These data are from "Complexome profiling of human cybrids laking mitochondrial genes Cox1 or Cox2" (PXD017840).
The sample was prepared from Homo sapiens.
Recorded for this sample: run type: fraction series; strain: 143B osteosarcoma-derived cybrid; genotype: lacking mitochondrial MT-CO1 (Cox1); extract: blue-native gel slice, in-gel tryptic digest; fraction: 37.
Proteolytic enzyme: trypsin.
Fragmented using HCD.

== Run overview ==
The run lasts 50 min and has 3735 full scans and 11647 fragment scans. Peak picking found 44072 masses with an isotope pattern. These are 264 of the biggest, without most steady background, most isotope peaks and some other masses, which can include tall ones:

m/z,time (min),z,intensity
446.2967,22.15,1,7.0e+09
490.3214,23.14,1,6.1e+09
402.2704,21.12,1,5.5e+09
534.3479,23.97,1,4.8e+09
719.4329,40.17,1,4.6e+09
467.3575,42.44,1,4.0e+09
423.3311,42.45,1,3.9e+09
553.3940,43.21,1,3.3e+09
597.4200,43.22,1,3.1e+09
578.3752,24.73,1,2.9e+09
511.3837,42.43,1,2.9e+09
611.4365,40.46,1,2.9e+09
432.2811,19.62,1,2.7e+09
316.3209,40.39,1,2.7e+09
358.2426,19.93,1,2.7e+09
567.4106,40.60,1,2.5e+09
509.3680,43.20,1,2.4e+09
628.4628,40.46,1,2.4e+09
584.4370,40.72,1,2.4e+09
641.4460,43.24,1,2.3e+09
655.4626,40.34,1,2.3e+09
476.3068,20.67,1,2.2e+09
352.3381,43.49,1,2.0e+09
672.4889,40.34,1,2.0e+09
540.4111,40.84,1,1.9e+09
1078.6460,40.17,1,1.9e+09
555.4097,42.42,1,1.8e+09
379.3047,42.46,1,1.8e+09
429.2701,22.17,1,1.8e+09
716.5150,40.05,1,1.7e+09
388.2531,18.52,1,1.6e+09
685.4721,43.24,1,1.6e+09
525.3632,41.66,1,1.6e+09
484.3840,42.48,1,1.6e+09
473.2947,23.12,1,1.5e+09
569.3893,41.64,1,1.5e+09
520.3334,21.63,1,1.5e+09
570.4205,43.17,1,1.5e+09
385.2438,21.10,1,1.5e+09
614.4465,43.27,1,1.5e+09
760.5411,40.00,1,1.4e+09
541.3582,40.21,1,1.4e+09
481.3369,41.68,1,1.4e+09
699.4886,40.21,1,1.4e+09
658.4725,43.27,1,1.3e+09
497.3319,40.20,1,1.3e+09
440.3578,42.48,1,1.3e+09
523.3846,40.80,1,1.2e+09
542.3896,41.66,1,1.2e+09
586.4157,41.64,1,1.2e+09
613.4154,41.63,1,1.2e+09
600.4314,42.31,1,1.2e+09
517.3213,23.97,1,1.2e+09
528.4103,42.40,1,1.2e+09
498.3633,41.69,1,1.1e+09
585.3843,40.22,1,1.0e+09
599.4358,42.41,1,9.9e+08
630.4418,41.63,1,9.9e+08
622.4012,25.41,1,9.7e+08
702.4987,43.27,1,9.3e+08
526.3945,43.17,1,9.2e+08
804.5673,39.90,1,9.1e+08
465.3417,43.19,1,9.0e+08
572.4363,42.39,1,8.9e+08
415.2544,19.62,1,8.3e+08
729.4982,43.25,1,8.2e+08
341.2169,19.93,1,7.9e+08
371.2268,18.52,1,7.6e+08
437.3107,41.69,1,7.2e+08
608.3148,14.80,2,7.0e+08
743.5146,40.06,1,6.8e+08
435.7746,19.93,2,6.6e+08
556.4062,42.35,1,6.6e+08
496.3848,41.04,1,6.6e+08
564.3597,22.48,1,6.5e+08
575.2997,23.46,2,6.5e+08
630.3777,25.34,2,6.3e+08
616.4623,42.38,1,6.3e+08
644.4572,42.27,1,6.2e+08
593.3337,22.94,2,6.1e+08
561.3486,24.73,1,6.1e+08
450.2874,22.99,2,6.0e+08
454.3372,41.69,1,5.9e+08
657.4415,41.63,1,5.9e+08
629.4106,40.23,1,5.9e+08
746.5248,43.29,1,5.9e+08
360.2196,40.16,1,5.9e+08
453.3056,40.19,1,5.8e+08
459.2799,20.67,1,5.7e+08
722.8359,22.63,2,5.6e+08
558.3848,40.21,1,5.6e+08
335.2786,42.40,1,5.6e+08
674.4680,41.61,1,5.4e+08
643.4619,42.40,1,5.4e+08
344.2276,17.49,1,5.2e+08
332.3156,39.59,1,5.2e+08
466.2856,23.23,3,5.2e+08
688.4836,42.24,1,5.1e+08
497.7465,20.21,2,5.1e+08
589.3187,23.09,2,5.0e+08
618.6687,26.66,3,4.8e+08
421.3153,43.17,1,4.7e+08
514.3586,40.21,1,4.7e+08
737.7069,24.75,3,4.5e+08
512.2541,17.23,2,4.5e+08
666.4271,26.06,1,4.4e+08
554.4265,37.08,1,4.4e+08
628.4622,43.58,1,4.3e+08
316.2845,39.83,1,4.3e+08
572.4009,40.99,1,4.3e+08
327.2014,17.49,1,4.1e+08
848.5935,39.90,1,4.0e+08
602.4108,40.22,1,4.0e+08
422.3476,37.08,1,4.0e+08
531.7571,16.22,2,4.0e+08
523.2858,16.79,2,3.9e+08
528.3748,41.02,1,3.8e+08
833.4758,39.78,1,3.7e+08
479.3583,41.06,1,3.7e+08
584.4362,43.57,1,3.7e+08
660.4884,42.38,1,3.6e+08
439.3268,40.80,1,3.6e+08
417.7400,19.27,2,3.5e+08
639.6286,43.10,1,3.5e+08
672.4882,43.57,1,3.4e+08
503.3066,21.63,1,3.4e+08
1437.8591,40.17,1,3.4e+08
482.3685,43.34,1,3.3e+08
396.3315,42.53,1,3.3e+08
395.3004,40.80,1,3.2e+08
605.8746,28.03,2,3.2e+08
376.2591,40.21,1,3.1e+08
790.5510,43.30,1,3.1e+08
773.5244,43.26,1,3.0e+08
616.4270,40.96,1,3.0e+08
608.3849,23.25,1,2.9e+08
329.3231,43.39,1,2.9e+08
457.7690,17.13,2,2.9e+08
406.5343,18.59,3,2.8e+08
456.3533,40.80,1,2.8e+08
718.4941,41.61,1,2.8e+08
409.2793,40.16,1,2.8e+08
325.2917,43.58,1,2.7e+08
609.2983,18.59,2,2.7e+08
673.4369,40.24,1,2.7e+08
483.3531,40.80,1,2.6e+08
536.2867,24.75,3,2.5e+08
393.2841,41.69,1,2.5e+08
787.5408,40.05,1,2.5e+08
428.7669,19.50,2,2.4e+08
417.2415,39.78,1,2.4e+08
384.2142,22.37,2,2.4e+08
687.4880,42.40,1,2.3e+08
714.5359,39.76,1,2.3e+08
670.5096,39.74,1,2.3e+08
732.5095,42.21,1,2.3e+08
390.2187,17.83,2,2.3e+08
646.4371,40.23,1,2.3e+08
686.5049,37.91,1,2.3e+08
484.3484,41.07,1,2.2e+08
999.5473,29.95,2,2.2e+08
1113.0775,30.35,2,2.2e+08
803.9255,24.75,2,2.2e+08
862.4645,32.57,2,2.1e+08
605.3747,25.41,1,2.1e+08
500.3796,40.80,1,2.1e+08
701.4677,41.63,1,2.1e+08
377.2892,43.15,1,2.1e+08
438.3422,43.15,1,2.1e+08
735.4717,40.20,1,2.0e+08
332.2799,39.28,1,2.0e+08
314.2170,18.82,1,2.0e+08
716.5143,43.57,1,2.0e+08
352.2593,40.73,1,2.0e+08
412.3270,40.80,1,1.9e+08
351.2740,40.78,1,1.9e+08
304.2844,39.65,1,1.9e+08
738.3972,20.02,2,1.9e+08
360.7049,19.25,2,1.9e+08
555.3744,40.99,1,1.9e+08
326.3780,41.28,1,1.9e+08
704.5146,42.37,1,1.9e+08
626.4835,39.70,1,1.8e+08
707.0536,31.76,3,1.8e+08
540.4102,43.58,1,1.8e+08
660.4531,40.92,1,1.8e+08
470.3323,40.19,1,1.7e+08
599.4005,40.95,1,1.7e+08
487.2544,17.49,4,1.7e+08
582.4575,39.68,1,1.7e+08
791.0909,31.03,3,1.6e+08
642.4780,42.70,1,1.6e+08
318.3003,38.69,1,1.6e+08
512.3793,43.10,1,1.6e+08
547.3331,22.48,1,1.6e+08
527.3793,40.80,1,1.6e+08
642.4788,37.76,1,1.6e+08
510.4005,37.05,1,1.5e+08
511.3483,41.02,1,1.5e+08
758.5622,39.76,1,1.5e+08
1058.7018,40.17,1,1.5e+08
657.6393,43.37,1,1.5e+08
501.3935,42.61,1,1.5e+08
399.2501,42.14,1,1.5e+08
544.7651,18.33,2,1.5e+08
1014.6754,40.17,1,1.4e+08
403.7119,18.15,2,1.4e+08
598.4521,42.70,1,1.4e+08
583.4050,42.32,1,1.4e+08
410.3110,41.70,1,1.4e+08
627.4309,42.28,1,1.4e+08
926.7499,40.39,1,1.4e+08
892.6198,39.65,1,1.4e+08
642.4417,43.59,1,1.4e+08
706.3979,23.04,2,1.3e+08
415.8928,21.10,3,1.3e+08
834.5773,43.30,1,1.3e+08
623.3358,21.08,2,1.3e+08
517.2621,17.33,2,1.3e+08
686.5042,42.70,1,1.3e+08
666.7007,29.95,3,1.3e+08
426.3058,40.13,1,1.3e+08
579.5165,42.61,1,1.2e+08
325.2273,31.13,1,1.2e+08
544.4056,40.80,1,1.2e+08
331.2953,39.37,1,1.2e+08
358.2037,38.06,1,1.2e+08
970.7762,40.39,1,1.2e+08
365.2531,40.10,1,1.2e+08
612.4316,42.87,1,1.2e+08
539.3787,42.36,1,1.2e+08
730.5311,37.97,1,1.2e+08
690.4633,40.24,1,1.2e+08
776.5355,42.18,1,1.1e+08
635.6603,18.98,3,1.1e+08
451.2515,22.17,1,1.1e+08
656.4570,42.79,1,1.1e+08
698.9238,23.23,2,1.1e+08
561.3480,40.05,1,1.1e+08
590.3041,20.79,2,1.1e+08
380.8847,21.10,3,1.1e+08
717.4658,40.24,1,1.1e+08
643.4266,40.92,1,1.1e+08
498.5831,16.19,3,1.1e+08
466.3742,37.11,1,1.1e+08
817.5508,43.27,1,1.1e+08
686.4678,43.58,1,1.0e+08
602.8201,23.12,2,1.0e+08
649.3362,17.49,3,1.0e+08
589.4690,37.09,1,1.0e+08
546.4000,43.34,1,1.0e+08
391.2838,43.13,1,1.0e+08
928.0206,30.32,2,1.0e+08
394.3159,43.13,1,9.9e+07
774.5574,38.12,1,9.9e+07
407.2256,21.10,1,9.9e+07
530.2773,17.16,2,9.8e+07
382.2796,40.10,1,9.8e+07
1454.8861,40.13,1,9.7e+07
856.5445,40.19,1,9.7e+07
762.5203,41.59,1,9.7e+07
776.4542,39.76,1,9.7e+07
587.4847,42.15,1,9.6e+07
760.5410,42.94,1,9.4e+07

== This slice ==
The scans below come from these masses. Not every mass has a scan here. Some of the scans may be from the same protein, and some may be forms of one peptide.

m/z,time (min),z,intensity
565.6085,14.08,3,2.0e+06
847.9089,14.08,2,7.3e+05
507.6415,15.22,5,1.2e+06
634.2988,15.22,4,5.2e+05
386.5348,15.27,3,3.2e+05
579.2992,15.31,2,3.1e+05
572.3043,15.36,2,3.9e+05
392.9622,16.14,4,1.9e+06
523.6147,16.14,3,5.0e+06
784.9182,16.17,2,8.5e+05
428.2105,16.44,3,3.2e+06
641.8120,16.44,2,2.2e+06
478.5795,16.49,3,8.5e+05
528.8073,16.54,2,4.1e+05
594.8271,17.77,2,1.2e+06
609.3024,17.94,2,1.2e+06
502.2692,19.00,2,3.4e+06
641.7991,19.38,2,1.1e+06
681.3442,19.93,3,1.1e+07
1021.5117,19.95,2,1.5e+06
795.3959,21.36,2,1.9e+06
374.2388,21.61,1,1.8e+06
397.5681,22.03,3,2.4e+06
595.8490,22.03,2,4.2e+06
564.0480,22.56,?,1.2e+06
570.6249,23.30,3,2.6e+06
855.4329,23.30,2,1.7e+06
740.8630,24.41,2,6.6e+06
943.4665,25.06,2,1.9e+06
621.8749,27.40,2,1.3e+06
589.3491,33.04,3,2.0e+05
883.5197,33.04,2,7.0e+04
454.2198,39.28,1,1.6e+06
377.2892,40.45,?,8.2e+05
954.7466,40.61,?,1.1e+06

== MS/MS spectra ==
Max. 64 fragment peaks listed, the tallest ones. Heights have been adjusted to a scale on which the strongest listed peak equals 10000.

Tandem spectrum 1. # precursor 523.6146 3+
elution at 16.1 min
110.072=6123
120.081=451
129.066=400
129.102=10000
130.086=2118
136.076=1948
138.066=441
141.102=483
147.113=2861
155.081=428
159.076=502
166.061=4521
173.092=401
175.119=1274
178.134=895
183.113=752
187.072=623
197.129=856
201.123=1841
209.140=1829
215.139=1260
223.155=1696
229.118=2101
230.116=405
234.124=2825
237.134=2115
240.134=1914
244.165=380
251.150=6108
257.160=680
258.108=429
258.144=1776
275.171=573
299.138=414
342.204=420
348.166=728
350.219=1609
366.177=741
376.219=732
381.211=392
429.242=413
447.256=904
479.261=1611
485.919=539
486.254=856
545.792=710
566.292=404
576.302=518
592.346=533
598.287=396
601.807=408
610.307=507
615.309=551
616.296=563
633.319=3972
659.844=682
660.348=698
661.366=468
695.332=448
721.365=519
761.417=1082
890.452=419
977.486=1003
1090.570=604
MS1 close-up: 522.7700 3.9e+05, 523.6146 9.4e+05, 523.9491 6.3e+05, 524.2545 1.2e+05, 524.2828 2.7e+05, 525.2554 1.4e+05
Labelled peaks: 147.113 y1 +K | 275.171 y2 +Q | 376.219 y3 +T | 447.256 y4 +A | 576.302 y5 +E | 633.319 y6 +G | 761.417 y7 +K | 381.211 y7++ | 890.452 y8 +E | 977.486 y9 +S | 1090.570 y10 +L | 545.792 y10++ | 610.307 y11++ +E | 659.844 y12++ +V | 485.919 y13+++ +H | 251.150 b2 +IH | 350.219 b3 +V | 479.261 b4 +E | 240.134 b4++ | 592.346 b5 +L | 129.102 y1-H2O | 130.086 y1-NH3 | 257.160 y2-H2O | 258.144 y2-NH3 | 429.242 y4-H2O | 615.309 y6-H2O | 616.296 y6-NH3 | 661.366 b6-H2O | 223.155 a2 | 155.081 internal-AT-H2O | 159.076 internal-GE-CO | 173.092 internal-AT | 183.113 internal-LS-H2O | 187.072 internal-GE | 201.123 internal-LS | 209.140 internal-HV-CO | 229.118 internal-VE | 237.134 internal-HV | 258.108 internal-GEA | 342.204 internal-VEL | 348.166 internal-HVE-H2O | 366.177 internal-HVE | 110.072 imm H | 486.254 y13+++ isotope | 660.348 y12++ isotope
Top hit: IHVELSEKGEATQK
How sure: 99%
Protein: Early endosome antigen 1 (EEA1, Q15075)

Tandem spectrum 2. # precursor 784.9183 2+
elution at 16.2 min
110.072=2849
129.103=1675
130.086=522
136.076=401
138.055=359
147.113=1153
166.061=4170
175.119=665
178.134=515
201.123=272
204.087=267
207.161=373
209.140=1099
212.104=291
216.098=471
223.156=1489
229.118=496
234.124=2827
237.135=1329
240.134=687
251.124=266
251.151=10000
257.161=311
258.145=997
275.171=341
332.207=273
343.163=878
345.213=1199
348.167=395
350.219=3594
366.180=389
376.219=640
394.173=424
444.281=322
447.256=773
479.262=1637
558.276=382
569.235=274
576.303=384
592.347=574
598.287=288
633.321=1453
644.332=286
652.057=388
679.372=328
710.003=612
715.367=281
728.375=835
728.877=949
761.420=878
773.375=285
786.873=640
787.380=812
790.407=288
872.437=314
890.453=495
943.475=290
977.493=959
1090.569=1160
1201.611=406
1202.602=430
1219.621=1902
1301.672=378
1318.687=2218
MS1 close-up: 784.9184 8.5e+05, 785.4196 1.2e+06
Same neutral mass as scan 1, in a different charge state and at about the same time. Recurring here: scan 1's y3, y4, y5, y6, y7, y8, y9 and y10.
Labelled peaks: 147.113 y1 +K | 275.171 y2 +Q | 376.219 y3 +T | 447.256 y4 +A | 576.303 y5 +E | 633.321 y6 +G | 761.420 y7 +K | 890.453 y8 +E | 977.493 y9 +S | 1090.569 y10 +L | 1219.621 y11 +E | 1318.687 y12 +V | 728.375 y13++ +H | 251.151 b2 +IH | 350.219 b3 +V | 479.262 b4 +E | 592.347 b5 +L | 679.372 b6 +S | 129.103 y1-H2O | 130.086 y1-NH3 | 257.161 y2-H2O | 258.145 y2-NH3 | 872.437 y8-H2O | 1201.611 y11-H2O | 1202.602 y11-NH3 | 1301.672 y12-NH3 | 332.207 b3-H2O | 790.407 b7-H2O | 223.156 a2 | 201.123 internal-LS | 209.140 internal-HV-CO | 229.118 internal-VE | 237.135 internal-HV | 348.167 internal-HVE-H2O | 366.180 internal-HVE | 110.072 imm H | 728.877 y13++ isotope
Top hit: IHVELSEKGEATQK
How sure: 99%
Protein: Early endosome antigen 1 (EEA1, Q15075)

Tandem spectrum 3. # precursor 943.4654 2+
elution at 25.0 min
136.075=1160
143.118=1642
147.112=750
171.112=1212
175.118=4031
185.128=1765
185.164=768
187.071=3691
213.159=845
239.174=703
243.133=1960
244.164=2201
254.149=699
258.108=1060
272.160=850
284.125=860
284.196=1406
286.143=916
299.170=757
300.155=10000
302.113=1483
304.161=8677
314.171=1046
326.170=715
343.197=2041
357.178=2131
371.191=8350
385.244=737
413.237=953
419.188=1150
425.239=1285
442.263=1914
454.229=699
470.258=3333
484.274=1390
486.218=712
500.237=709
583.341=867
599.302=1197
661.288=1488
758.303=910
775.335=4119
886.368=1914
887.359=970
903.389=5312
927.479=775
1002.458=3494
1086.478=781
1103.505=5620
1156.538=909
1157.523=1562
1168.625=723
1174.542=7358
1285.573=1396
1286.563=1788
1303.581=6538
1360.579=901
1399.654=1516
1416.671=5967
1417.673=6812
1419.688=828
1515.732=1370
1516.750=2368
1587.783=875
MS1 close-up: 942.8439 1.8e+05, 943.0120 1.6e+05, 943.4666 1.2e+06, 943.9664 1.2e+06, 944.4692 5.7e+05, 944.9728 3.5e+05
Labelled peaks: 175.118 y1 +R | 304.161 y2 +E | 419.188 y3 +D | 661.288 y5 +NQ | 775.335 y6 +N | 903.389 y7 +Q | 1002.458 y8 +V | 1103.505 y9 +T | 1174.542 y10 +A | 1303.581 y11 +E | 1416.671 y12 +L | 1515.732 y13 +V | 187.071 b2 +GE | 300.155 b3 +I | 371.191 b4 +A | 470.258 b5 +V | 583.341 b6 +L | 758.303 y6-NH3 | 886.368 y7-NH3 | 1086.478 y9-NH3 | 1156.538 y10-H2O | 1157.523 y10-NH3 | 1285.573 y11-H2O | 1286.563 y11-NH3 | 272.160 a3 | 343.197 a4 | 442.263 a5 | 143.118 internal-AV-CO | 171.112 internal-AV | 185.128 internal-IA | 185.164 internal-VL-CO | 213.159 internal-VL | 243.133 internal-EI | 284.196 internal-IAV | 314.171 internal-EIA | 413.237 internal-EIAV | 1417.673 y12 isotope
Top hit: GEIAVLEATVQNNQDER
How sure: 99%
Protein: Early endosome antigen 1 (EEA1, Q15075)

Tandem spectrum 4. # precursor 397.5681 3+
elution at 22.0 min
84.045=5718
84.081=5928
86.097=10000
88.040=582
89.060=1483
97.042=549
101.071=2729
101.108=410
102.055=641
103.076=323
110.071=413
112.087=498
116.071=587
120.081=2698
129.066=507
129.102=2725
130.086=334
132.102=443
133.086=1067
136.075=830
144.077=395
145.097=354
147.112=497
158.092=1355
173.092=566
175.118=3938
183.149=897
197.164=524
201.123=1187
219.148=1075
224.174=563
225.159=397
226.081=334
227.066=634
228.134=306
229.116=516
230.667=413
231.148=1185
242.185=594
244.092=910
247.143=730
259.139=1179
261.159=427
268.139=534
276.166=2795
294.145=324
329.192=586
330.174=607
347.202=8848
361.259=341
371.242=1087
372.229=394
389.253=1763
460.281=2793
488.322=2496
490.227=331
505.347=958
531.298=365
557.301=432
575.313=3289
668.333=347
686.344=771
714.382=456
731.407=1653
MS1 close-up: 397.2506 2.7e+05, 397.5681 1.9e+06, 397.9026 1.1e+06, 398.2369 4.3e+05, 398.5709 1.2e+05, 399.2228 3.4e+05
Labelled peaks: 175.118 y1 +R | 276.166 y2 +T | 347.202 y3 +A | 575.313 y5 +DL | 242.185 b2 +KL | 389.253 b3 +F | 488.322 b4 +V | 731.407 b6 +QD | 158.092 y1-NH3 | 259.139 y2-NH3 | 329.192 y3-H2O | 330.174 y3-NH3 | 557.301 y5-H2O | 686.344 y6-NH3 | 224.174 b2-H2O | 225.159 b2-NH3 | 371.242 b3-H2O | 372.229 b3-NH3 | 714.382 b6-NH3 | 101.108 a1 | 361.259 a3 | 145.097 internal-AT-CO | 173.092 internal-AT | 201.123 internal-DL-CO | 219.148 internal-FV-CO | 228.134 internal-VQ | 229.116 internal-DL | 244.092 internal-QD | 247.143 internal-FV | 261.159 internal-LF | 490.227 internal-FVQD | 84.045 imm Q-NH3 | 84.081 imm K-NH3 | 86.097 imm L/I | 88.040 imm D | 101.071 imm Q | 112.087 imm R-NH3 | 120.081 imm F
Top hit: KLFVQDLATR
How sure: 99%
Protein: Kinesin-1 heavy chain (KIF5B, P33176)

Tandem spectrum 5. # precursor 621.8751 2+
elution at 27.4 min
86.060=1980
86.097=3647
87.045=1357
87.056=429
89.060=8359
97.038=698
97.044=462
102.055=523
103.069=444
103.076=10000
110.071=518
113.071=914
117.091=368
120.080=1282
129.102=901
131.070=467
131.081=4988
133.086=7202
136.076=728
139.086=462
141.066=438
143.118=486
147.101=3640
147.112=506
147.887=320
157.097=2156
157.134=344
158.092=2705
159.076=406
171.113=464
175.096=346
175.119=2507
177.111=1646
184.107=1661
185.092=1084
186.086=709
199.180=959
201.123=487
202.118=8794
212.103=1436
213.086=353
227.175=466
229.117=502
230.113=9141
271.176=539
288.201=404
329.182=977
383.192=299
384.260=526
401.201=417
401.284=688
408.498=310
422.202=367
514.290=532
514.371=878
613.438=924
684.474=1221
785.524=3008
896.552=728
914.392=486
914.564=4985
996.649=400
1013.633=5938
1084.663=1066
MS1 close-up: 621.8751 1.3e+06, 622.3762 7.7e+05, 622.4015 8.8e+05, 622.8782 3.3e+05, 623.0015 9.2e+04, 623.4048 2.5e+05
Labelled peaks: 175.119 y1 +R | 288.201 y2 +L | 401.284 y3 +L | 514.371 y4 +L | 613.438 y5 +V | 684.474 y6 +A | 785.524 y7 +T | 914.564 y8 +E | 1013.633 y9 +V | 1084.663 y10 +A | 159.076 b1 +(cam)-T | 230.113 b2 +A | 329.182 b3 +V | 158.092 y1-NH3 | 271.176 y2-NH3 | 384.260 y3-NH3 | 896.552 y8-H2O | 212.103 b2-H2O | 131.081 a1 | 202.118 a2 | 143.118 internal-AV-CO | 171.113 internal-AV | 199.180 internal-LL-CO | 201.123 internal-VE-CO | 227.175 internal-LL | 229.117 internal-VE | 401.201 internal-AVET | 86.097 imm L/I | 102.055 imm E
Top hit: (cam)-TAVETAVLLLR
How sure: 85%
Protein: T-complex protein 1 subunit gamma (CCT3, P49368)

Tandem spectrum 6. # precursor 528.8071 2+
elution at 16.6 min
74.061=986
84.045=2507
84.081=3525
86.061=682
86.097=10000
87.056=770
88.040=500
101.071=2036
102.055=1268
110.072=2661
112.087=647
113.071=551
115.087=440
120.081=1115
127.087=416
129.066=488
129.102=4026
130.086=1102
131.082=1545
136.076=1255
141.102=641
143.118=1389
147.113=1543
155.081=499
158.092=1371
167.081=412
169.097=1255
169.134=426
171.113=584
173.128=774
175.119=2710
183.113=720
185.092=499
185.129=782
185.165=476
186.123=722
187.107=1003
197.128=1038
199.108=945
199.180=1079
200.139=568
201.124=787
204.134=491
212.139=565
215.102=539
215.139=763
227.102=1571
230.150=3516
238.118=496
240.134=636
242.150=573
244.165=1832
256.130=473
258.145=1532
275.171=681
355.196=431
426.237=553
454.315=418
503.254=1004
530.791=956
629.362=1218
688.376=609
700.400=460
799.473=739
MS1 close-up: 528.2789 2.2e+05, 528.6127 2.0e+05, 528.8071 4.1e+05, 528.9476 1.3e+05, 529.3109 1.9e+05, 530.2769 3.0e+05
Labelled peaks: 147.113 y1 +K | 204.134 y2 +G | 275.171 y3 +A | 629.362 y7 | 700.400 y8 +A | 799.473 y9 +V | 258.145 b2 +(cam)-TV | 129.102 y1-H2O | 130.086 y1-NH3 | 186.123 y2-H2O | 187.107 y2-NH3 | 240.134 b2-H2O | 131.082 a1 | 230.150 a2 | 74.061 imm T | 84.081 imm K-NH3
Top hit: (cam)-TVVAPSAVAGK
How sure: 60%
Protein: NADH dehydrogenase [ubiquinone] 1 beta subcomplex subunit 11, mitochondrial (NDUFB11, Q9NX14), if the peptide is right

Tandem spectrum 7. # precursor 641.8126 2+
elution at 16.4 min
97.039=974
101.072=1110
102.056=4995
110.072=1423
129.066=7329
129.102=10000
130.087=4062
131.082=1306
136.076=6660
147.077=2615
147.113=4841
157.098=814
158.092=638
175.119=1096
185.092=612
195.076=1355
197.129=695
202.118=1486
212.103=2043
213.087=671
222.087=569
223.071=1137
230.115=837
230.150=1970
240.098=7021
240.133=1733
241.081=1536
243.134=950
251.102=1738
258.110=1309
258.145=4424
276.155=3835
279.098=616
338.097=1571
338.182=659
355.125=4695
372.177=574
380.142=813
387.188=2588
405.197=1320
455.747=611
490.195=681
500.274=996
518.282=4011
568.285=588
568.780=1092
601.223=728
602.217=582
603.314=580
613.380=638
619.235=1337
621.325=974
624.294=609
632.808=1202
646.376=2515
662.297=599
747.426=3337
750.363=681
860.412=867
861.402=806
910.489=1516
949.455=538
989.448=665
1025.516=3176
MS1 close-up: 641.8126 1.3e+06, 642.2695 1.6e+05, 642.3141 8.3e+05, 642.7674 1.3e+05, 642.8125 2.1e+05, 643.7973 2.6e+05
Labelled peaks: 147.113 y1 +K | 276.155 y2 +E | 405.197 y3 +E | 518.282 y4 +L | 646.376 y5 +K | 747.426 y6 +T | 910.489 y7 +Y | 455.747 y7++ | 1025.516 y8 +D | 258.110 b2 +EQ | 129.102 y1-H2O | 130.087 y1-NH3 | 258.145 y2-H2O | 387.188 y3-H2O | 500.274 y4-H2O | 568.285 y9-H2O++ | 568.780 y9-NH3++ | 240.098 b2-H2O | 241.081 b2-NH3 | 355.125 b3-H2O | 619.235 b5-H2O | 860.412 b7-H2O | 861.402 b7-NH3 | 989.448 b8-H2O | 102.056 a1 | 230.115 a2 | 632.808 p-H2O++ | 230.150 internal-TK | 243.134 internal-LE | 251.102 internal-DY-CO | 279.098 internal-DY | 372.177 internal-LEE | 101.072 imm Q | 136.076 imm Y
Top hit: EQDYTKLEEK
How sure: 99%
Protein: Early endosome antigen 1 (EEA1, Q15075)

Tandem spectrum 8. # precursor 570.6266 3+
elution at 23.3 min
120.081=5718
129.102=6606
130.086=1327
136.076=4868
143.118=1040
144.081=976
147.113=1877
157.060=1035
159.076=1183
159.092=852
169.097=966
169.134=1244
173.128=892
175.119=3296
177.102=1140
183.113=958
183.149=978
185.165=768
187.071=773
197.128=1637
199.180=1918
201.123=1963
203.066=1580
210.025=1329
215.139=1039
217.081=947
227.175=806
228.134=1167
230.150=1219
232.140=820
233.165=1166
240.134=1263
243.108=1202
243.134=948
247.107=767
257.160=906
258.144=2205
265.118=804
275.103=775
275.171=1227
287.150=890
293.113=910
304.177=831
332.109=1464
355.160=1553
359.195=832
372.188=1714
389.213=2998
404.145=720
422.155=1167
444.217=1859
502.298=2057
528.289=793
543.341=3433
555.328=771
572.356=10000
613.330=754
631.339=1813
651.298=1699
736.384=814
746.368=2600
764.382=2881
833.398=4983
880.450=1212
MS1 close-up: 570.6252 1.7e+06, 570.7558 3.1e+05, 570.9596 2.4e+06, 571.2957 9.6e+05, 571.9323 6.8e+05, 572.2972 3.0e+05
Labelled peaks: 147.113 y1 +K | 275.171 y2 +Q | 389.213 y3 +N | 502.298 y4 +L | 631.339 y5 +E | 746.368 y6 +D | 833.398 y7 +S | 230.150 b2 +TK | 359.195 b3 +E | 651.298 b5 +YE | 764.382 b6 +L | 129.102 y1-H2O | 130.086 y1-NH3 | 257.160 y2-H2O | 258.144 y2-NH3 | 372.188 y3-NH3 | 613.330 y5-H2O | 736.384 a6 | 332.109 internal-SDE | 404.145 internal-EYE-H2O | 422.155 internal-EYE | 136.076 imm Y
Top hit: TKEYELLSDELNQK
How sure: 99%
Protein: Kinesin-1 heavy chain (KIF5B, P33176)

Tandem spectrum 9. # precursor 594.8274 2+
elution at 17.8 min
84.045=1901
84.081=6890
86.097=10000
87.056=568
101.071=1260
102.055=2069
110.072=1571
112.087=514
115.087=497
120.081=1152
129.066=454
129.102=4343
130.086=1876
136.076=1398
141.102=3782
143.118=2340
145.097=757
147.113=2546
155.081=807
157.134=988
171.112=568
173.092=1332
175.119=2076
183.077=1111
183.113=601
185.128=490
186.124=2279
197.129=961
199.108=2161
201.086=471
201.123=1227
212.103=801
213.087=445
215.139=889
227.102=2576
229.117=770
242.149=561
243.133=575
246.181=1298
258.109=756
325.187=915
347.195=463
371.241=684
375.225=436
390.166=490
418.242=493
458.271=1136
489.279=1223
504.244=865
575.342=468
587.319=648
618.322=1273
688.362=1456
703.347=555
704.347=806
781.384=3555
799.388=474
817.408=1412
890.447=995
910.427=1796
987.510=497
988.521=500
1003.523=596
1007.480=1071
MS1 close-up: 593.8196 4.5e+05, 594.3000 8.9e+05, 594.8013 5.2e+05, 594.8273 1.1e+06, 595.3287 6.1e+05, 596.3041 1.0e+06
Labelled peaks: 147.113 y1 +K | 246.181 y2 +V | 375.225 y3 +E | 575.342 y5 +SL | 890.447 y8 +EAD | 1003.523 y9 +L | 186.124 b1 +(cam)-K | 129.102 y1-H2O | 130.086 y1-NH3 | 84.045 imm E-H2O | 84.081 imm K-NH3 | 86.097 imm L/I | 102.055 imm E
Top hit: (cam)-KLEADSLEVK
How sure: 45%
Alternative assignments: K(cam)LEADSLEVK - 30%
Localization is not certain.
Protein: Early endosome antigen 1 (EEA1, Q15075), if the peptide is right

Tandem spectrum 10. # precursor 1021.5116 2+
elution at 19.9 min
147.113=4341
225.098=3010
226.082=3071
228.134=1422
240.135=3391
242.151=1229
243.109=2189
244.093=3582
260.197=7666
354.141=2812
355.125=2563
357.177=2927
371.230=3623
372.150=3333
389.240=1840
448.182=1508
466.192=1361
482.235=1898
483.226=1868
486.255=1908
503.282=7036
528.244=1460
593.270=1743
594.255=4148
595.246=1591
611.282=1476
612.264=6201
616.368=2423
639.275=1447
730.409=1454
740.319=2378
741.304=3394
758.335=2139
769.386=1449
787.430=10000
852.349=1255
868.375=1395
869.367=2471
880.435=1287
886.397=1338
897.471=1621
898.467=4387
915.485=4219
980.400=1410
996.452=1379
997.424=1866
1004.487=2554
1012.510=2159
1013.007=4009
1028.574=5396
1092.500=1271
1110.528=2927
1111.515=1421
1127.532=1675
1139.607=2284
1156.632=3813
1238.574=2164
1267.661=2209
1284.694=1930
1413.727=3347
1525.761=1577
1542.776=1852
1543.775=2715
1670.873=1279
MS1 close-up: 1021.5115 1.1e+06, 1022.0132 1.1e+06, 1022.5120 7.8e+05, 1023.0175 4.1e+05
Labelled peaks: 147.113 y1 +K | 260.197 y2 +L | 389.240 y3 +E | 503.282 y4 +N | 616.368 y5 +I | 730.409 y6 +N | 787.430 y7 +G | 915.485 y8 +Q | 1028.574 y9 +L | 1156.632 y10 +Q | 1284.694 y11 +Q | 1413.727 y12 +E | 1542.776 y13 +E | 1670.873 y14 +K | 243.109 b2 +QN | 372.150 b3 +E | 758.335 b6 +KEE | 886.397 b7 +Q | 1127.532 b9 +QL | 371.230 y3-H2O | 486.255 y4-NH3 | 897.471 y8-H2O | 898.467 y8-NH3 | 1139.607 y10-NH3 | 1267.661 y11-NH3 | 1525.761 y13-NH3 | 225.098 b2-H2O | 226.082 b2-NH3 | 354.141 b3-H2O | 355.125 b3-NH3 | 482.235 b4-H2O | 611.282 b5-H2O | 612.264 b5-NH3 | 740.319 b6-H2O | 741.304 b6-NH3 | 868.375 b7-H2O | 869.367 b7-NH3 | 997.424 b8-NH3 | 1238.574 b10-NH3 | 1012.510 p-H2O++ | 1013.007 p-NH3++ | 228.134 internal-NI | 242.151 internal-QL | 244.093 internal-NE | 357.177 internal-INE | 1543.775 y13 isotope
Top hit: QNEKEEQQLQGNINELK
How sure: 99%
Protein: Early endosome antigen 1 (EEA1, Q15075)

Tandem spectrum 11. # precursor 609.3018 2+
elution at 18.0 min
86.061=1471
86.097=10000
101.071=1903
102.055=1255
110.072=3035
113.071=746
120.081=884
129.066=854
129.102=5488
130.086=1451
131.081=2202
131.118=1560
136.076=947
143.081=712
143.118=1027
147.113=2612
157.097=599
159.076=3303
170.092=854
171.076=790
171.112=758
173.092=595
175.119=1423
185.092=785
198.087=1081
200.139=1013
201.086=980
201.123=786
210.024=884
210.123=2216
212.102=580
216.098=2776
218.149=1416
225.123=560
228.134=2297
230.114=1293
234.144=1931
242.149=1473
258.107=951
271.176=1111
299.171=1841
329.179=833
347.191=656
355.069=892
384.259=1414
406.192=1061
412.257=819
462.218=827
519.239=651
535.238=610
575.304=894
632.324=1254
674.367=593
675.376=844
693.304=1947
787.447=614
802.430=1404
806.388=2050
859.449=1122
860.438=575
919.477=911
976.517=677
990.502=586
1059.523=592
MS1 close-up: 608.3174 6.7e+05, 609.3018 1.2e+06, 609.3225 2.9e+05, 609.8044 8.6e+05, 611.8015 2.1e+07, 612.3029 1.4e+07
Labelled peaks: 147.113 y1 +K | 218.149 y2 +A | 347.191 y3 +E | 519.239 y4 +D(cam) | 632.324 y5 +L | 802.430 y7 +AV | 859.449 y8 +G | 1059.523 y10 +AE | 159.076 b2 +TG | 230.114 b3 +A | 129.102 y1-H2O | 130.086 y1-NH3 | 200.139 y2-H2O | 201.123 y2-NH3 | 329.179 y3-H2O | 212.102 b3-H2O | 131.081 a2 | 228.134 internal-GAV | 258.107 internal-GAE | 86.097 imm L/I | 102.055 imm E
Top hit: TGAEGAVLD(cam)EAK
How sure: 25%
Alternative assignments: TGAE(cam)GAVLDEAK - 20%; (cam)-TGAEGAVLDEAK - 15%
Localization is not certain.
Protein: Kinesin-1 heavy chain (KIF5B, P33176) (or a close relative), if the peptide is right

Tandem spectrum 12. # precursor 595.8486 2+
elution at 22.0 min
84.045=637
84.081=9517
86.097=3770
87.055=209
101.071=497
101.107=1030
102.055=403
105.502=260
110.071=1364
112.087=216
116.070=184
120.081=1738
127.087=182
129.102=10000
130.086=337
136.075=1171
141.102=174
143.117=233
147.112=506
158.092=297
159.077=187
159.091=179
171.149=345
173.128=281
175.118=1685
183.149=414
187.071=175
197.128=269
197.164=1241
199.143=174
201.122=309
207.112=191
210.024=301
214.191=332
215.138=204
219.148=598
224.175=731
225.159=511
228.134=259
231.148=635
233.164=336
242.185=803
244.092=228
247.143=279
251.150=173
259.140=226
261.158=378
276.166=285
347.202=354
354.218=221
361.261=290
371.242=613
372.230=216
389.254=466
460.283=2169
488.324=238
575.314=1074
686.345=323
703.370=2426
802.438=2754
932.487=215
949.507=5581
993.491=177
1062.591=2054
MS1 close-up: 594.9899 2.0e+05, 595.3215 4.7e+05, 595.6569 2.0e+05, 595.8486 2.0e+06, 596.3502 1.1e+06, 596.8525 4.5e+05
Same neutral mass as scan 4, at another charge and at about the same time. Recurring here: that scan's b2, b3, b4, y1, y2, y3 and y5.
Labelled peaks: 175.118 y1 +R | 276.166 y2 +T | 347.202 y3 +A | 460.283 y4 +L | 575.314 y5 +D | 703.370 y6 +Q | 802.438 y7 +V | 949.507 y8 +F | 1062.591 y9 +L | 242.185 b2 +KL | 389.254 b3 +F | 488.324 b4 +V | 158.092 y1-NH3 | 259.140 y2-NH3 | 686.345 y6-NH3 | 932.487 y8-NH3 | 224.175 b2-H2O | 225.159 b2-NH3 | 371.242 b3-H2O | 372.230 b3-NH3 | 101.107 a1 | 214.191 a2 | 361.261 a3 | 219.148 internal-FV-CO | 228.134 internal-VQ | 233.164 internal-LF-CO | 244.092 internal-QD | 247.143 internal-FV | 261.158 internal-LF | 84.045 imm Q-NH3 | 84.081 imm K-NH3 | 86.097 imm L/I | 101.071 imm Q | 112.087 imm R-NH3 | 120.081 imm F
Top hit: KLFVQDLATR
How sure: 99%
Protein: Kinesin-1 heavy chain (KIF5B, P33176)

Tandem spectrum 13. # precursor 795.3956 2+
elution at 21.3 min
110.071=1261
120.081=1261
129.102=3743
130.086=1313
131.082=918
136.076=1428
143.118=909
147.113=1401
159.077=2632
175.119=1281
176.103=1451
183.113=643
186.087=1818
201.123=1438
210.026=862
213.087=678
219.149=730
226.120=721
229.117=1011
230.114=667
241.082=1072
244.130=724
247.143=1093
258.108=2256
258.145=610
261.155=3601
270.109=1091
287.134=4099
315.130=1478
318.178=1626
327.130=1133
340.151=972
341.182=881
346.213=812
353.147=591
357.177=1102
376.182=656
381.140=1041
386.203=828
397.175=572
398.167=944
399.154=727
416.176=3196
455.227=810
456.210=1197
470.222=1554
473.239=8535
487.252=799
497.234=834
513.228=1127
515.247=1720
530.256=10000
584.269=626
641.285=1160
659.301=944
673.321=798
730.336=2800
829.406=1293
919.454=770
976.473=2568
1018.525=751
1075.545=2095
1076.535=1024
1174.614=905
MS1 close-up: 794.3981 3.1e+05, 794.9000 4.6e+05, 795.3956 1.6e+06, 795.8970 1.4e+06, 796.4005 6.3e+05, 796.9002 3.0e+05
Labelled peaks: 147.113 y1 +K | 261.155 y2 +N | 376.182 y3 +D | 473.239 y4 +P | 659.301 y5 +E(cam) | 730.336 y6 +A | 829.406 y7 +V | 976.473 y8 +F | 1075.545 y9 +V | 1174.614 y10 +V | 159.077 b2 +TG | 287.134 b3 +Q | 416.176 b4 +E | 515.247 b5 +V | 129.102 y1-H2O | 130.086 y1-NH3 | 244.130 y2-NH3 | 455.227 y4-H2O | 456.210 y4-NH3 | 641.285 y5-H2O | 270.109 b3-NH3 | 398.167 b4-H2O | 399.154 b4-NH3 | 497.234 b5-H2O | 131.082 a2 | 487.252 a5 | 186.087 internal-GQ | 201.123 internal-EV-CO | 213.087 internal-PD | 219.149 internal-VF-CO | 229.117 internal-EV | 230.114 internal-QE-CO | 247.143 internal-VF | 258.108 internal-QE | 315.130 internal-GQE | 327.130 internal-PDN | 346.213 internal-VVF | 357.177 internal-QEV | 120.081 imm F
Top hit: TGQEVVFVAE(cam)PDNK
How sure: 70%
Protein: Dolichyl-diphosphooligosaccharide--protein glycosyltransferase subunit 2 (RPN2, P04844), if the peptide is right

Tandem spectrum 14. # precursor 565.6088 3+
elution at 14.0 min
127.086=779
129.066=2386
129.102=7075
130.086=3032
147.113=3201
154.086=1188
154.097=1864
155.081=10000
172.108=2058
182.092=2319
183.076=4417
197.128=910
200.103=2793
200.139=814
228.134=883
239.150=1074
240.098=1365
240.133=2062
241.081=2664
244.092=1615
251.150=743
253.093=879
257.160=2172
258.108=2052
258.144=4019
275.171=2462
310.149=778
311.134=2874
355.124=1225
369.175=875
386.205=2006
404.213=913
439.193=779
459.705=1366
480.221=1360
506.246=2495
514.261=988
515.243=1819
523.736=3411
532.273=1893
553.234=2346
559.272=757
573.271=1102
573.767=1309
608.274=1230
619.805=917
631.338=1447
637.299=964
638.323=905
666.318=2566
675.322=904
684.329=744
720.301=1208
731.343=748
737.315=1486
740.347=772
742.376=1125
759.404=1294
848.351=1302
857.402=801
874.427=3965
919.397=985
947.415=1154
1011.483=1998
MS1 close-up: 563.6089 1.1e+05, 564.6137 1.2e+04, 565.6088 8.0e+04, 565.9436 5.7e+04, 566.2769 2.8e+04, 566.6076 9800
Labelled peaks: 147.113 y1 +K | 275.171 y2 +Q | 404.213 y3 +E | 532.273 y4 +Q | 631.338 y5 +V | 759.404 y6 +Q | 874.427 y7 +D | 1011.483 y8 +H | 506.246 y8++ | 619.805 y10++ +NL | 200.103 b2 +QA | 684.329 b6 | 129.102 y1-H2O | 130.086 y1-NH3 | 257.160 y2-H2O | 258.144 y2-NH3 | 386.205 y3-H2O | 514.261 y4-H2O | 515.243 y4-NH3 | 742.376 y6-NH3 | 857.402 y7-NH3 | 675.322 y11-H2O++ | 182.092 b2-H2O | 183.076 b2-NH3 | 310.149 b3-H2O | 311.134 b3-NH3 | 439.193 b4-H2O | 553.234 b5-H2O | 666.318 b6-H2O | 919.397 b8-NH3 | 459.705 b8-H2O++ | 523.736 b9-H2O++ | 573.271 b10-H2O++ | 573.767 b10-NH3++ | 637.299 b11-H2O++ | 172.108 a2 | 200.139 internal-NL-CO | 228.134 internal-NL | 240.098 internal-QE-H2O | 244.092 internal-EN | 251.150 internal-LH | 253.093 internal-HD | 258.108 internal-QE | 480.221 internal-NLHD
Top hit: QAQENLHDQVQEQK
How sure: 99%
Protein: Early endosome antigen 1 (EEA1, Q15075)

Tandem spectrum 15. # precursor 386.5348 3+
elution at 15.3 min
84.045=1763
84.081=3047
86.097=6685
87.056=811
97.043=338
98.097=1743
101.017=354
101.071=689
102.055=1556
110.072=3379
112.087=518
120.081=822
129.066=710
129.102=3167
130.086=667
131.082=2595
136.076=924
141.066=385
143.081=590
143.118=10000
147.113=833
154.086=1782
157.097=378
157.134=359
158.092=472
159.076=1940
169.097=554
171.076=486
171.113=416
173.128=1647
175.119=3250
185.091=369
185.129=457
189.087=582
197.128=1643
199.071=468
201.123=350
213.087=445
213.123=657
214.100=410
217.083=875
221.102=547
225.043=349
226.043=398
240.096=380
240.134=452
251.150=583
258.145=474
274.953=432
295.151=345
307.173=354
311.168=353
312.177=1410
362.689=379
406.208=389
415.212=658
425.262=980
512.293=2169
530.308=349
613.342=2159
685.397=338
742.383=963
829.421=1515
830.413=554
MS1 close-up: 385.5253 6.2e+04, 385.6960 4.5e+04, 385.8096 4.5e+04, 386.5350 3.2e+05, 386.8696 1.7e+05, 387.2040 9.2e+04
Labelled peaks: 175.119 y1 +R | 312.177 y2 +H | 425.262 y3 +L | 512.293 y4 +S | 613.342 y5 +T | 307.173 y5++ | 742.383 y6 +E | 829.421 y7 +S | 415.212 y7++ | 171.113 b1 +(cam)-L | 258.145 b2 +S | 158.092 y1-NH3 | 295.151 y2-NH3 | 362.689 y6-H2O++ | 406.208 y7-H2O++ | 240.134 b2-H2O | 311.168 b3-H2O | 143.118 a1 | 131.082 internal-SA-CO | 141.066 internal-SA-H2O | 159.076 internal-SA | 171.076 internal-TS-H2O | 173.128 internal-SL-CO | 189.087 internal-TS | 199.071 internal-SE-H2O | 201.123 internal-SL | 217.083 internal-SE | 251.150 internal-LH | 84.045 imm E-H2O | 86.097 imm L/I | 102.055 imm E | 110.072 imm H | 112.087 imm R-NH3
Top hit: (cam)-LSASETSLHR
How sure: 85%
Protein: Early endosome antigen 1 (EEA1, Q15075)

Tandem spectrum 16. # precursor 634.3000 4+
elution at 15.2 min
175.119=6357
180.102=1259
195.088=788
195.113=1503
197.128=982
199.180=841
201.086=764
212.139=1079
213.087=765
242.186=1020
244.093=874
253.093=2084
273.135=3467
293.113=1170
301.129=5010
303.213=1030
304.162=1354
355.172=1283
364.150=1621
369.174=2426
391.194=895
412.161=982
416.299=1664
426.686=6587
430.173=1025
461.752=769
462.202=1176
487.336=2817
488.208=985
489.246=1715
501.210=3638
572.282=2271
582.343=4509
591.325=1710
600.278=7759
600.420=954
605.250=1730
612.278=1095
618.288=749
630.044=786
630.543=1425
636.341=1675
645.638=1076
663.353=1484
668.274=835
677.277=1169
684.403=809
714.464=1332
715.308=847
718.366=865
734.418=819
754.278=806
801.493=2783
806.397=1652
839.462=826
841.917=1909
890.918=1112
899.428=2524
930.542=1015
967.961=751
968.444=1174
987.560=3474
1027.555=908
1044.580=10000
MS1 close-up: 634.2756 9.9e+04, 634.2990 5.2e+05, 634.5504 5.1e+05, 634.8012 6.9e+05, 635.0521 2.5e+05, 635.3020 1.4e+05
Labelled peaks: 175.119 y1 +R | 303.213 y2 +K | 416.299 y3 +L | 487.336 y4 +A | 600.420 y5 +L | 714.464 y6 +N | 801.493 y7 +S | 930.542 y8 +E | 987.560 y9 +G | 1044.580 y10 +G | 591.325 y11++ +H | 663.353 y13++ +SG | 806.397 y16++ +GND | 841.917 y17++ +A | 899.428 y18++ +D | 967.961 y19++ +H | 645.638 y19+++ | 301.129 b2 +HY | 430.173 b3 +E | 501.210 b4 +A | 600.278 b5 +V | 369.174 b6++ +H | 426.686 b7++ +D | 462.202 b8++ +A | 605.250 b11++ +GND | 677.277 b13++ +SG | 1027.555 y10-NH3 | 890.918 y18-NH3++ | 412.161 b3-H2O | 668.274 b13-H2O++ | 273.135 a2 | 572.282 a5 | 630.044 p-NH3++++ | 195.088 internal-GH | 201.086 internal-EA | 242.186 internal-LK | 244.093 internal-DAG | 253.093 internal-HD | 293.113 internal-YE | 364.150 internal-YEA
Top hit: HYEAVHDAGNDSGHGGESNLALKR
How sure: 99%
Protein: Early endosome antigen 1 (EEA1, Q15075)

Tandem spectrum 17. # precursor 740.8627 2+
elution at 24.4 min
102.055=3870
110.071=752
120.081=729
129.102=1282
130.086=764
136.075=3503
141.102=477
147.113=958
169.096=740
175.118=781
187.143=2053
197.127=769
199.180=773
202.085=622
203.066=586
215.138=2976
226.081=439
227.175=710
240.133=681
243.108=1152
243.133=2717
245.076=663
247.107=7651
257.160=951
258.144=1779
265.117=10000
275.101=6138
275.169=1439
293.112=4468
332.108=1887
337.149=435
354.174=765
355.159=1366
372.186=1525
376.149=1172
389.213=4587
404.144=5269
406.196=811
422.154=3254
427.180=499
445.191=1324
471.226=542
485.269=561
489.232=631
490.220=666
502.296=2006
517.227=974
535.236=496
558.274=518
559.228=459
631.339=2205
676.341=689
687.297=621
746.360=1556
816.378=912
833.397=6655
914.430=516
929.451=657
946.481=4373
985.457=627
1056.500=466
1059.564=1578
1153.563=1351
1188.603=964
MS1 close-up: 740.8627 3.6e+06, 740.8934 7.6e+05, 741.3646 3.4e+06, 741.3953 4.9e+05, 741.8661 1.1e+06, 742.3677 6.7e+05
Against scan 8, the neutral mass is about 229.15 Da lighter. The peaks in common include that scan's y1, y2, y3, y4, y5, y6 and y7. Moved by the same mass: scan 8's b5 to 422.154 (b3 here), b6 to 535.236 (b4 here).
Labelled peaks: 147.113 y1 +K | 275.169 y2 +Q | 389.213 y3 +N | 502.296 y4 +L | 631.339 y5 +E | 746.360 y6 +D | 833.397 y7 +S | 946.481 y8 +L | 1059.564 y9 +L | 1188.603 y10 +E | 676.341 y11++ +Y | 293.112 b2 +EY | 422.154 b3 +E | 535.236 b4 +L | 129.102 y1-H2O | 130.086 y1-NH3 | 257.160 y2-H2O | 258.144 y2-NH3 | 372.186 y3-NH3 | 485.269 y4-NH3 | 816.378 y7-NH3 | 929.451 y8-NH3 | 275.101 b2-H2O | 404.144 b3-H2O | 517.227 b4-H2O | 102.055 a1 | 265.117 a2 | 199.180 internal-LL-CO | 203.066 internal-SD | 215.138 internal-EL-CO | 227.175 internal-LL | 243.108 internal-NQ | 243.133 internal-EL | 245.076 internal-DE | 332.108 internal-SDE | 406.196 internal-YEL | 445.191 internal-LSDE | 136.075 imm Y
Top hit: EYELLSDELNQK
How sure: 99%
Protein: Kinesin-1 heavy chain (KIF5B, P33176)

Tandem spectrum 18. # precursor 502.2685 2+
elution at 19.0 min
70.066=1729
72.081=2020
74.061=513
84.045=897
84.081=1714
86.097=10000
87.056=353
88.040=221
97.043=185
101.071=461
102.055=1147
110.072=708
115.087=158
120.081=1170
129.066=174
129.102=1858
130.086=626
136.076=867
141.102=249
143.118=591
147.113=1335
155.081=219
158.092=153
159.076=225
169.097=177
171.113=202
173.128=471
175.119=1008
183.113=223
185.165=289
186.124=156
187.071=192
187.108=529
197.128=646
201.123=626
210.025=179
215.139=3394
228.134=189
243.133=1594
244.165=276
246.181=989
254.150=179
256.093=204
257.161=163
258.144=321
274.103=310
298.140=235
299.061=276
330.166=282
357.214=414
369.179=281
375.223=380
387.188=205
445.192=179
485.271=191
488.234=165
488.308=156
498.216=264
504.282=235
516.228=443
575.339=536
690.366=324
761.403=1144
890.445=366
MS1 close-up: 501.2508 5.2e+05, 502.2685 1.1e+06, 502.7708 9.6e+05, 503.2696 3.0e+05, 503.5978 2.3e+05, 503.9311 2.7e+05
Labelled peaks: 147.113 y1 +K | 246.181 y2 +V | 375.223 y3 +E | 488.308 y4 +L | 575.339 y5 +S | 690.366 y6 +D | 761.403 y7 +A | 890.445 y8 +E | 243.133 b2 +LE | 516.228 b5 +ADS | 129.102 y1-H2O | 130.086 y1-NH3 | 357.214 y3-H2O | 498.216 b5-H2O | 215.139 a2 | 488.234 a5 | 159.076 internal-AD-CO | 173.128 internal-SL-CO | 183.113 internal-SL-H2O | 187.071 internal-AD | 201.123 internal-SL | 256.093 internal-ADS-H2O | 274.103 internal-ADS | 330.166 internal-SLE | 387.188 internal-ADSL | 445.192 internal-DSLE | 72.081 imm V | 84.045 imm E-H2O | 84.081 imm K-NH3 | 86.097 imm L/I | 88.040 imm D | 102.055 imm E
Top hit: LEADSLEVK
How sure: 99%
Protein: Early endosome antigen 1 (EEA1, Q15075)

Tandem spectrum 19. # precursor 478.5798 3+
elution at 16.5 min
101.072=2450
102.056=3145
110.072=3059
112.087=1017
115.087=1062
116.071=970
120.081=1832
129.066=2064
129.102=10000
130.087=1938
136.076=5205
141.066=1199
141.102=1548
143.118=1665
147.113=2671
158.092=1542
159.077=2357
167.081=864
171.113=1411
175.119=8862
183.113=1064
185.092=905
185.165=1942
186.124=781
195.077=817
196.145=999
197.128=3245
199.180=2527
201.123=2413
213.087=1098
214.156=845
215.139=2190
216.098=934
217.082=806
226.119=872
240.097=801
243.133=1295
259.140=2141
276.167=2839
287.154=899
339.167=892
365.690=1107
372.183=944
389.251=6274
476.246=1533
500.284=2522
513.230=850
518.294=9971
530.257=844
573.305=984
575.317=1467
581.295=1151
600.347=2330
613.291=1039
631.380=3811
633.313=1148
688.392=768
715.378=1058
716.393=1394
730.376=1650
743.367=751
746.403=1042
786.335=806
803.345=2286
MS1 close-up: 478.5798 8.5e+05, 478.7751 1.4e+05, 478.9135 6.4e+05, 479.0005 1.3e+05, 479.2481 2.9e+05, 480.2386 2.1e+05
Labelled peaks: 175.119 y1 +R | 276.167 y2 +T | 389.251 y3 +I | 518.294 y4 +E | 631.380 y5 +I | 186.124 b2 +KG | 530.257 b5 +ESQ | 158.092 y1-NH3 | 259.140 y2-NH3 | 500.284 y4-H2O | 513.230 b5-NH3 | 613.291 b6-H2O | 101.072 imm Q | 102.056 imm E | 112.087 imm R-NH3
Top hit: KGESQTD(cam)IEITR
How sure: 55%
Alternative assignments: (cam)-KGESQTDIEITR - 10%; KGE(cam)SQTDIEITR - 5%
Localization is not certain.
Protein: T-complex protein 1 subunit gamma (CCT3, P49368), if the peptide is right

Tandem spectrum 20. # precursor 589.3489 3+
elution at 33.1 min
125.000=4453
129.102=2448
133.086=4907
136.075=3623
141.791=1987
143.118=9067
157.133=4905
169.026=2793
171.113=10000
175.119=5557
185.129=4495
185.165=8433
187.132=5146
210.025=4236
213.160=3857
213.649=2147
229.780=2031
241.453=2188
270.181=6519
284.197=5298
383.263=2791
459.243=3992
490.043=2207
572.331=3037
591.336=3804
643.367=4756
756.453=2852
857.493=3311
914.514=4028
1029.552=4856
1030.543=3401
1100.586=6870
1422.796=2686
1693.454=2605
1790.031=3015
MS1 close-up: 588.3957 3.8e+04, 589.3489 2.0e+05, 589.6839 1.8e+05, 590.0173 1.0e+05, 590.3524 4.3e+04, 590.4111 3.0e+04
Labelled peaks: 175.119 y1 +R | 459.243 y3 +FH | 572.331 y4 +I | 643.367 y5 +A | 756.453 y6 +L | 857.493 y7 +T | 914.514 y8 +G | 1029.552 y9 +D | 1100.586 y10 +A | 171.113 b2 +GI | 270.181 b3 +V | 383.263 b4 +L | 143.118 a2 | 157.133 internal-AL-CO | 185.129 internal-AL | 185.165 internal-IV-CO | 213.160 internal-IV | 284.197 internal-LVA
Top hit: GIVLVALADGTLAIFHR
How sure: 99%
Protein: C-Jun-amino-terminal kinase-interacting protein 4 (SPAG9, O60271)

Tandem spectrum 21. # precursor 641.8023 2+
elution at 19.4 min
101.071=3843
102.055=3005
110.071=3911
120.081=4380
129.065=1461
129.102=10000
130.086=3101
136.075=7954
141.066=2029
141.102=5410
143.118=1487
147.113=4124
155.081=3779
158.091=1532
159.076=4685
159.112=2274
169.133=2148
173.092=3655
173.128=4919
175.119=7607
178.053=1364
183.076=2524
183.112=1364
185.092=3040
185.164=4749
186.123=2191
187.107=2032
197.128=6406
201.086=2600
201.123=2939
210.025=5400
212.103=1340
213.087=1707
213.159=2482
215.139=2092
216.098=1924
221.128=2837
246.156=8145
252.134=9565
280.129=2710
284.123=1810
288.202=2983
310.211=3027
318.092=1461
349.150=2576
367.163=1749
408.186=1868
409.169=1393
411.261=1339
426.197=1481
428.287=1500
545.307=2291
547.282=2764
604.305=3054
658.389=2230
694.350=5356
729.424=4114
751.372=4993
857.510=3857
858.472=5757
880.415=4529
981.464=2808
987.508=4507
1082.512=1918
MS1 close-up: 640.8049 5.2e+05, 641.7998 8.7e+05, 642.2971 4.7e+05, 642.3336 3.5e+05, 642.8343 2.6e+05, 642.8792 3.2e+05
Labelled peaks: 175.119 y1 +R | 246.156 y2 +A | 604.305 y5 +SVD(cam) | 751.372 y6 +F | 880.415 y7 +E | 981.464 y8 +T | 1082.512 y9 +T | 201.086 b2 +EA | 158.091 y1-NH3 | 183.076 b2-H2O | 284.123 b3-H2O | 102.055 a1 | 173.092 a2 | 120.081 imm F
Top hit: EATTEFSVD(cam)AR
How sure: 45%
Alternative assignments: EATTE(cam)FSVDAR - 25%
Localization is not certain.
Protein: Filamin-A (FLNA, P21333), if the peptide is right

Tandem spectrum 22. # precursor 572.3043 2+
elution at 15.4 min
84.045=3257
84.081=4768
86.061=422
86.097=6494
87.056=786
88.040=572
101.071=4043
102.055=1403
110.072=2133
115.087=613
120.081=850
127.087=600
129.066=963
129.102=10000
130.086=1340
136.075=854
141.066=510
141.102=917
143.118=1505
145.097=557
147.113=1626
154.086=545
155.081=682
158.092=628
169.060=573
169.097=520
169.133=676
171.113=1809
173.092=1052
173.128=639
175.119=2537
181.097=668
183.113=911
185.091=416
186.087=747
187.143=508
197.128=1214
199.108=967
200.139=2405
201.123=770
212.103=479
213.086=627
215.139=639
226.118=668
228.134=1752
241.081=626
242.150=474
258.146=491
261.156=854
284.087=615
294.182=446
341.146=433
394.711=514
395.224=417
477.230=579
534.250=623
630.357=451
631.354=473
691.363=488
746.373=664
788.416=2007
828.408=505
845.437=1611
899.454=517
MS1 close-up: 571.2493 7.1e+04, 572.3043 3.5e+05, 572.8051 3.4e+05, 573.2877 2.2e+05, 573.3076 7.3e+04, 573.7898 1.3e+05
Labelled peaks: none made
Top hit: no confident match

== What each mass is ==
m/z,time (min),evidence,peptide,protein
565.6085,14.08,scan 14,QAQENLHDQVQEQK,EEA1
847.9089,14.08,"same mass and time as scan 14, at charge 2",QAQENLHDQVQEQK,EEA1
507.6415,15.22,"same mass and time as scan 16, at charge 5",HYEAVHDAGNDSGHGGESNLALKR,EEA1
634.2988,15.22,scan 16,HYEAVHDAGNDSGHGGESNLALKR,EEA1
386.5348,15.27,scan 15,(cam)-LSASETSLHR,EEA1
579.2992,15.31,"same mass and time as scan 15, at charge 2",(cam)-LSASETSLHR,EEA1
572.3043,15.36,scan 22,unlabelled,-
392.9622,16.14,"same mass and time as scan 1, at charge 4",IHVELSEKGEATQK,EEA1
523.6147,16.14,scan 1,IHVELSEKGEATQK,EEA1
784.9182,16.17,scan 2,IHVELSEKGEATQK,EEA1
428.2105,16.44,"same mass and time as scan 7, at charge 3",EQDYTKLEEK,EEA1
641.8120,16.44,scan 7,EQDYTKLEEK,EEA1
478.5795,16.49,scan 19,KGESQTD(cam)IEITR (uncertain),"CCT3, if the peptide is right"
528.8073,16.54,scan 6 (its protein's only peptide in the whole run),(cam)-TVVAPSAVAGK (uncertain),"NDUFB11, if the peptide is right (rests on one peptide)"
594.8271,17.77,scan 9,(cam)-KLEADSLEVK (only a guess),"EEA1, if the peptide is right"
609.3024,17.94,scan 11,TGAEGAVLD(cam)EAK (only a guess),"KIF5B (or a close relative), if the peptide is right"
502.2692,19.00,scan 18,LEADSLEVK,EEA1
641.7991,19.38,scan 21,EATTEFSVD(cam)AR (only a guess),"FLNA, if the peptide is right"
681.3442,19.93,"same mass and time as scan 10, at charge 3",QNEKEEQQLQGNINELK,EEA1
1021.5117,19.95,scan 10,QNEKEEQQLQGNINELK,EEA1
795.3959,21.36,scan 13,TGQEVVFVAE(cam)PDNK (uncertain),"RPN2, if the peptide is right"
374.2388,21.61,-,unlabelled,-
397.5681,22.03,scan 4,KLFVQDLATR,KIF5B
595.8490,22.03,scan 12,KLFVQDLATR,KIF5B
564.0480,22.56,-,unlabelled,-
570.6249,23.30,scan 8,TKEYELLSDELNQK,KIF5B
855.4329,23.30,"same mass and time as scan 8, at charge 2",TKEYELLSDELNQK,KIF5B
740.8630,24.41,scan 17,EYELLSDELNQK,KIF5B
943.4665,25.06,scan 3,GEIAVLEATVQNNQDER,EEA1
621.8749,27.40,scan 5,(cam)-TAVETAVLLLR,CCT3
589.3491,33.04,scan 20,GIVLVALADGTLAIFHR,SPAG9
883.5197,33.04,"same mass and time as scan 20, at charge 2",GIVLVALADGTLAIFHR,SPAG9
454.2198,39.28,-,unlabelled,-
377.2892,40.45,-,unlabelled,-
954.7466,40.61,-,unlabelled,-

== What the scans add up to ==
- Scans 1, 2, 3, 7, 10, 14, 15, 16 and 18: 8 peptides of Early endosome antigen 1 (EEA1, Q15075). These scans cover residues 59-82, 315-324, 353-376, 593-606, 735-743, 949-965 and 1276-1292 of its 1411 residues. Scan 9 may belong here too.
- Scans 4, 8, 12 and 17: 3 peptides of Kinesin-1 heavy chain (KIF5B, P33176). These scans cover residues 513-526 and 801-810 of its 963 residues. Scan 11 may belong here too.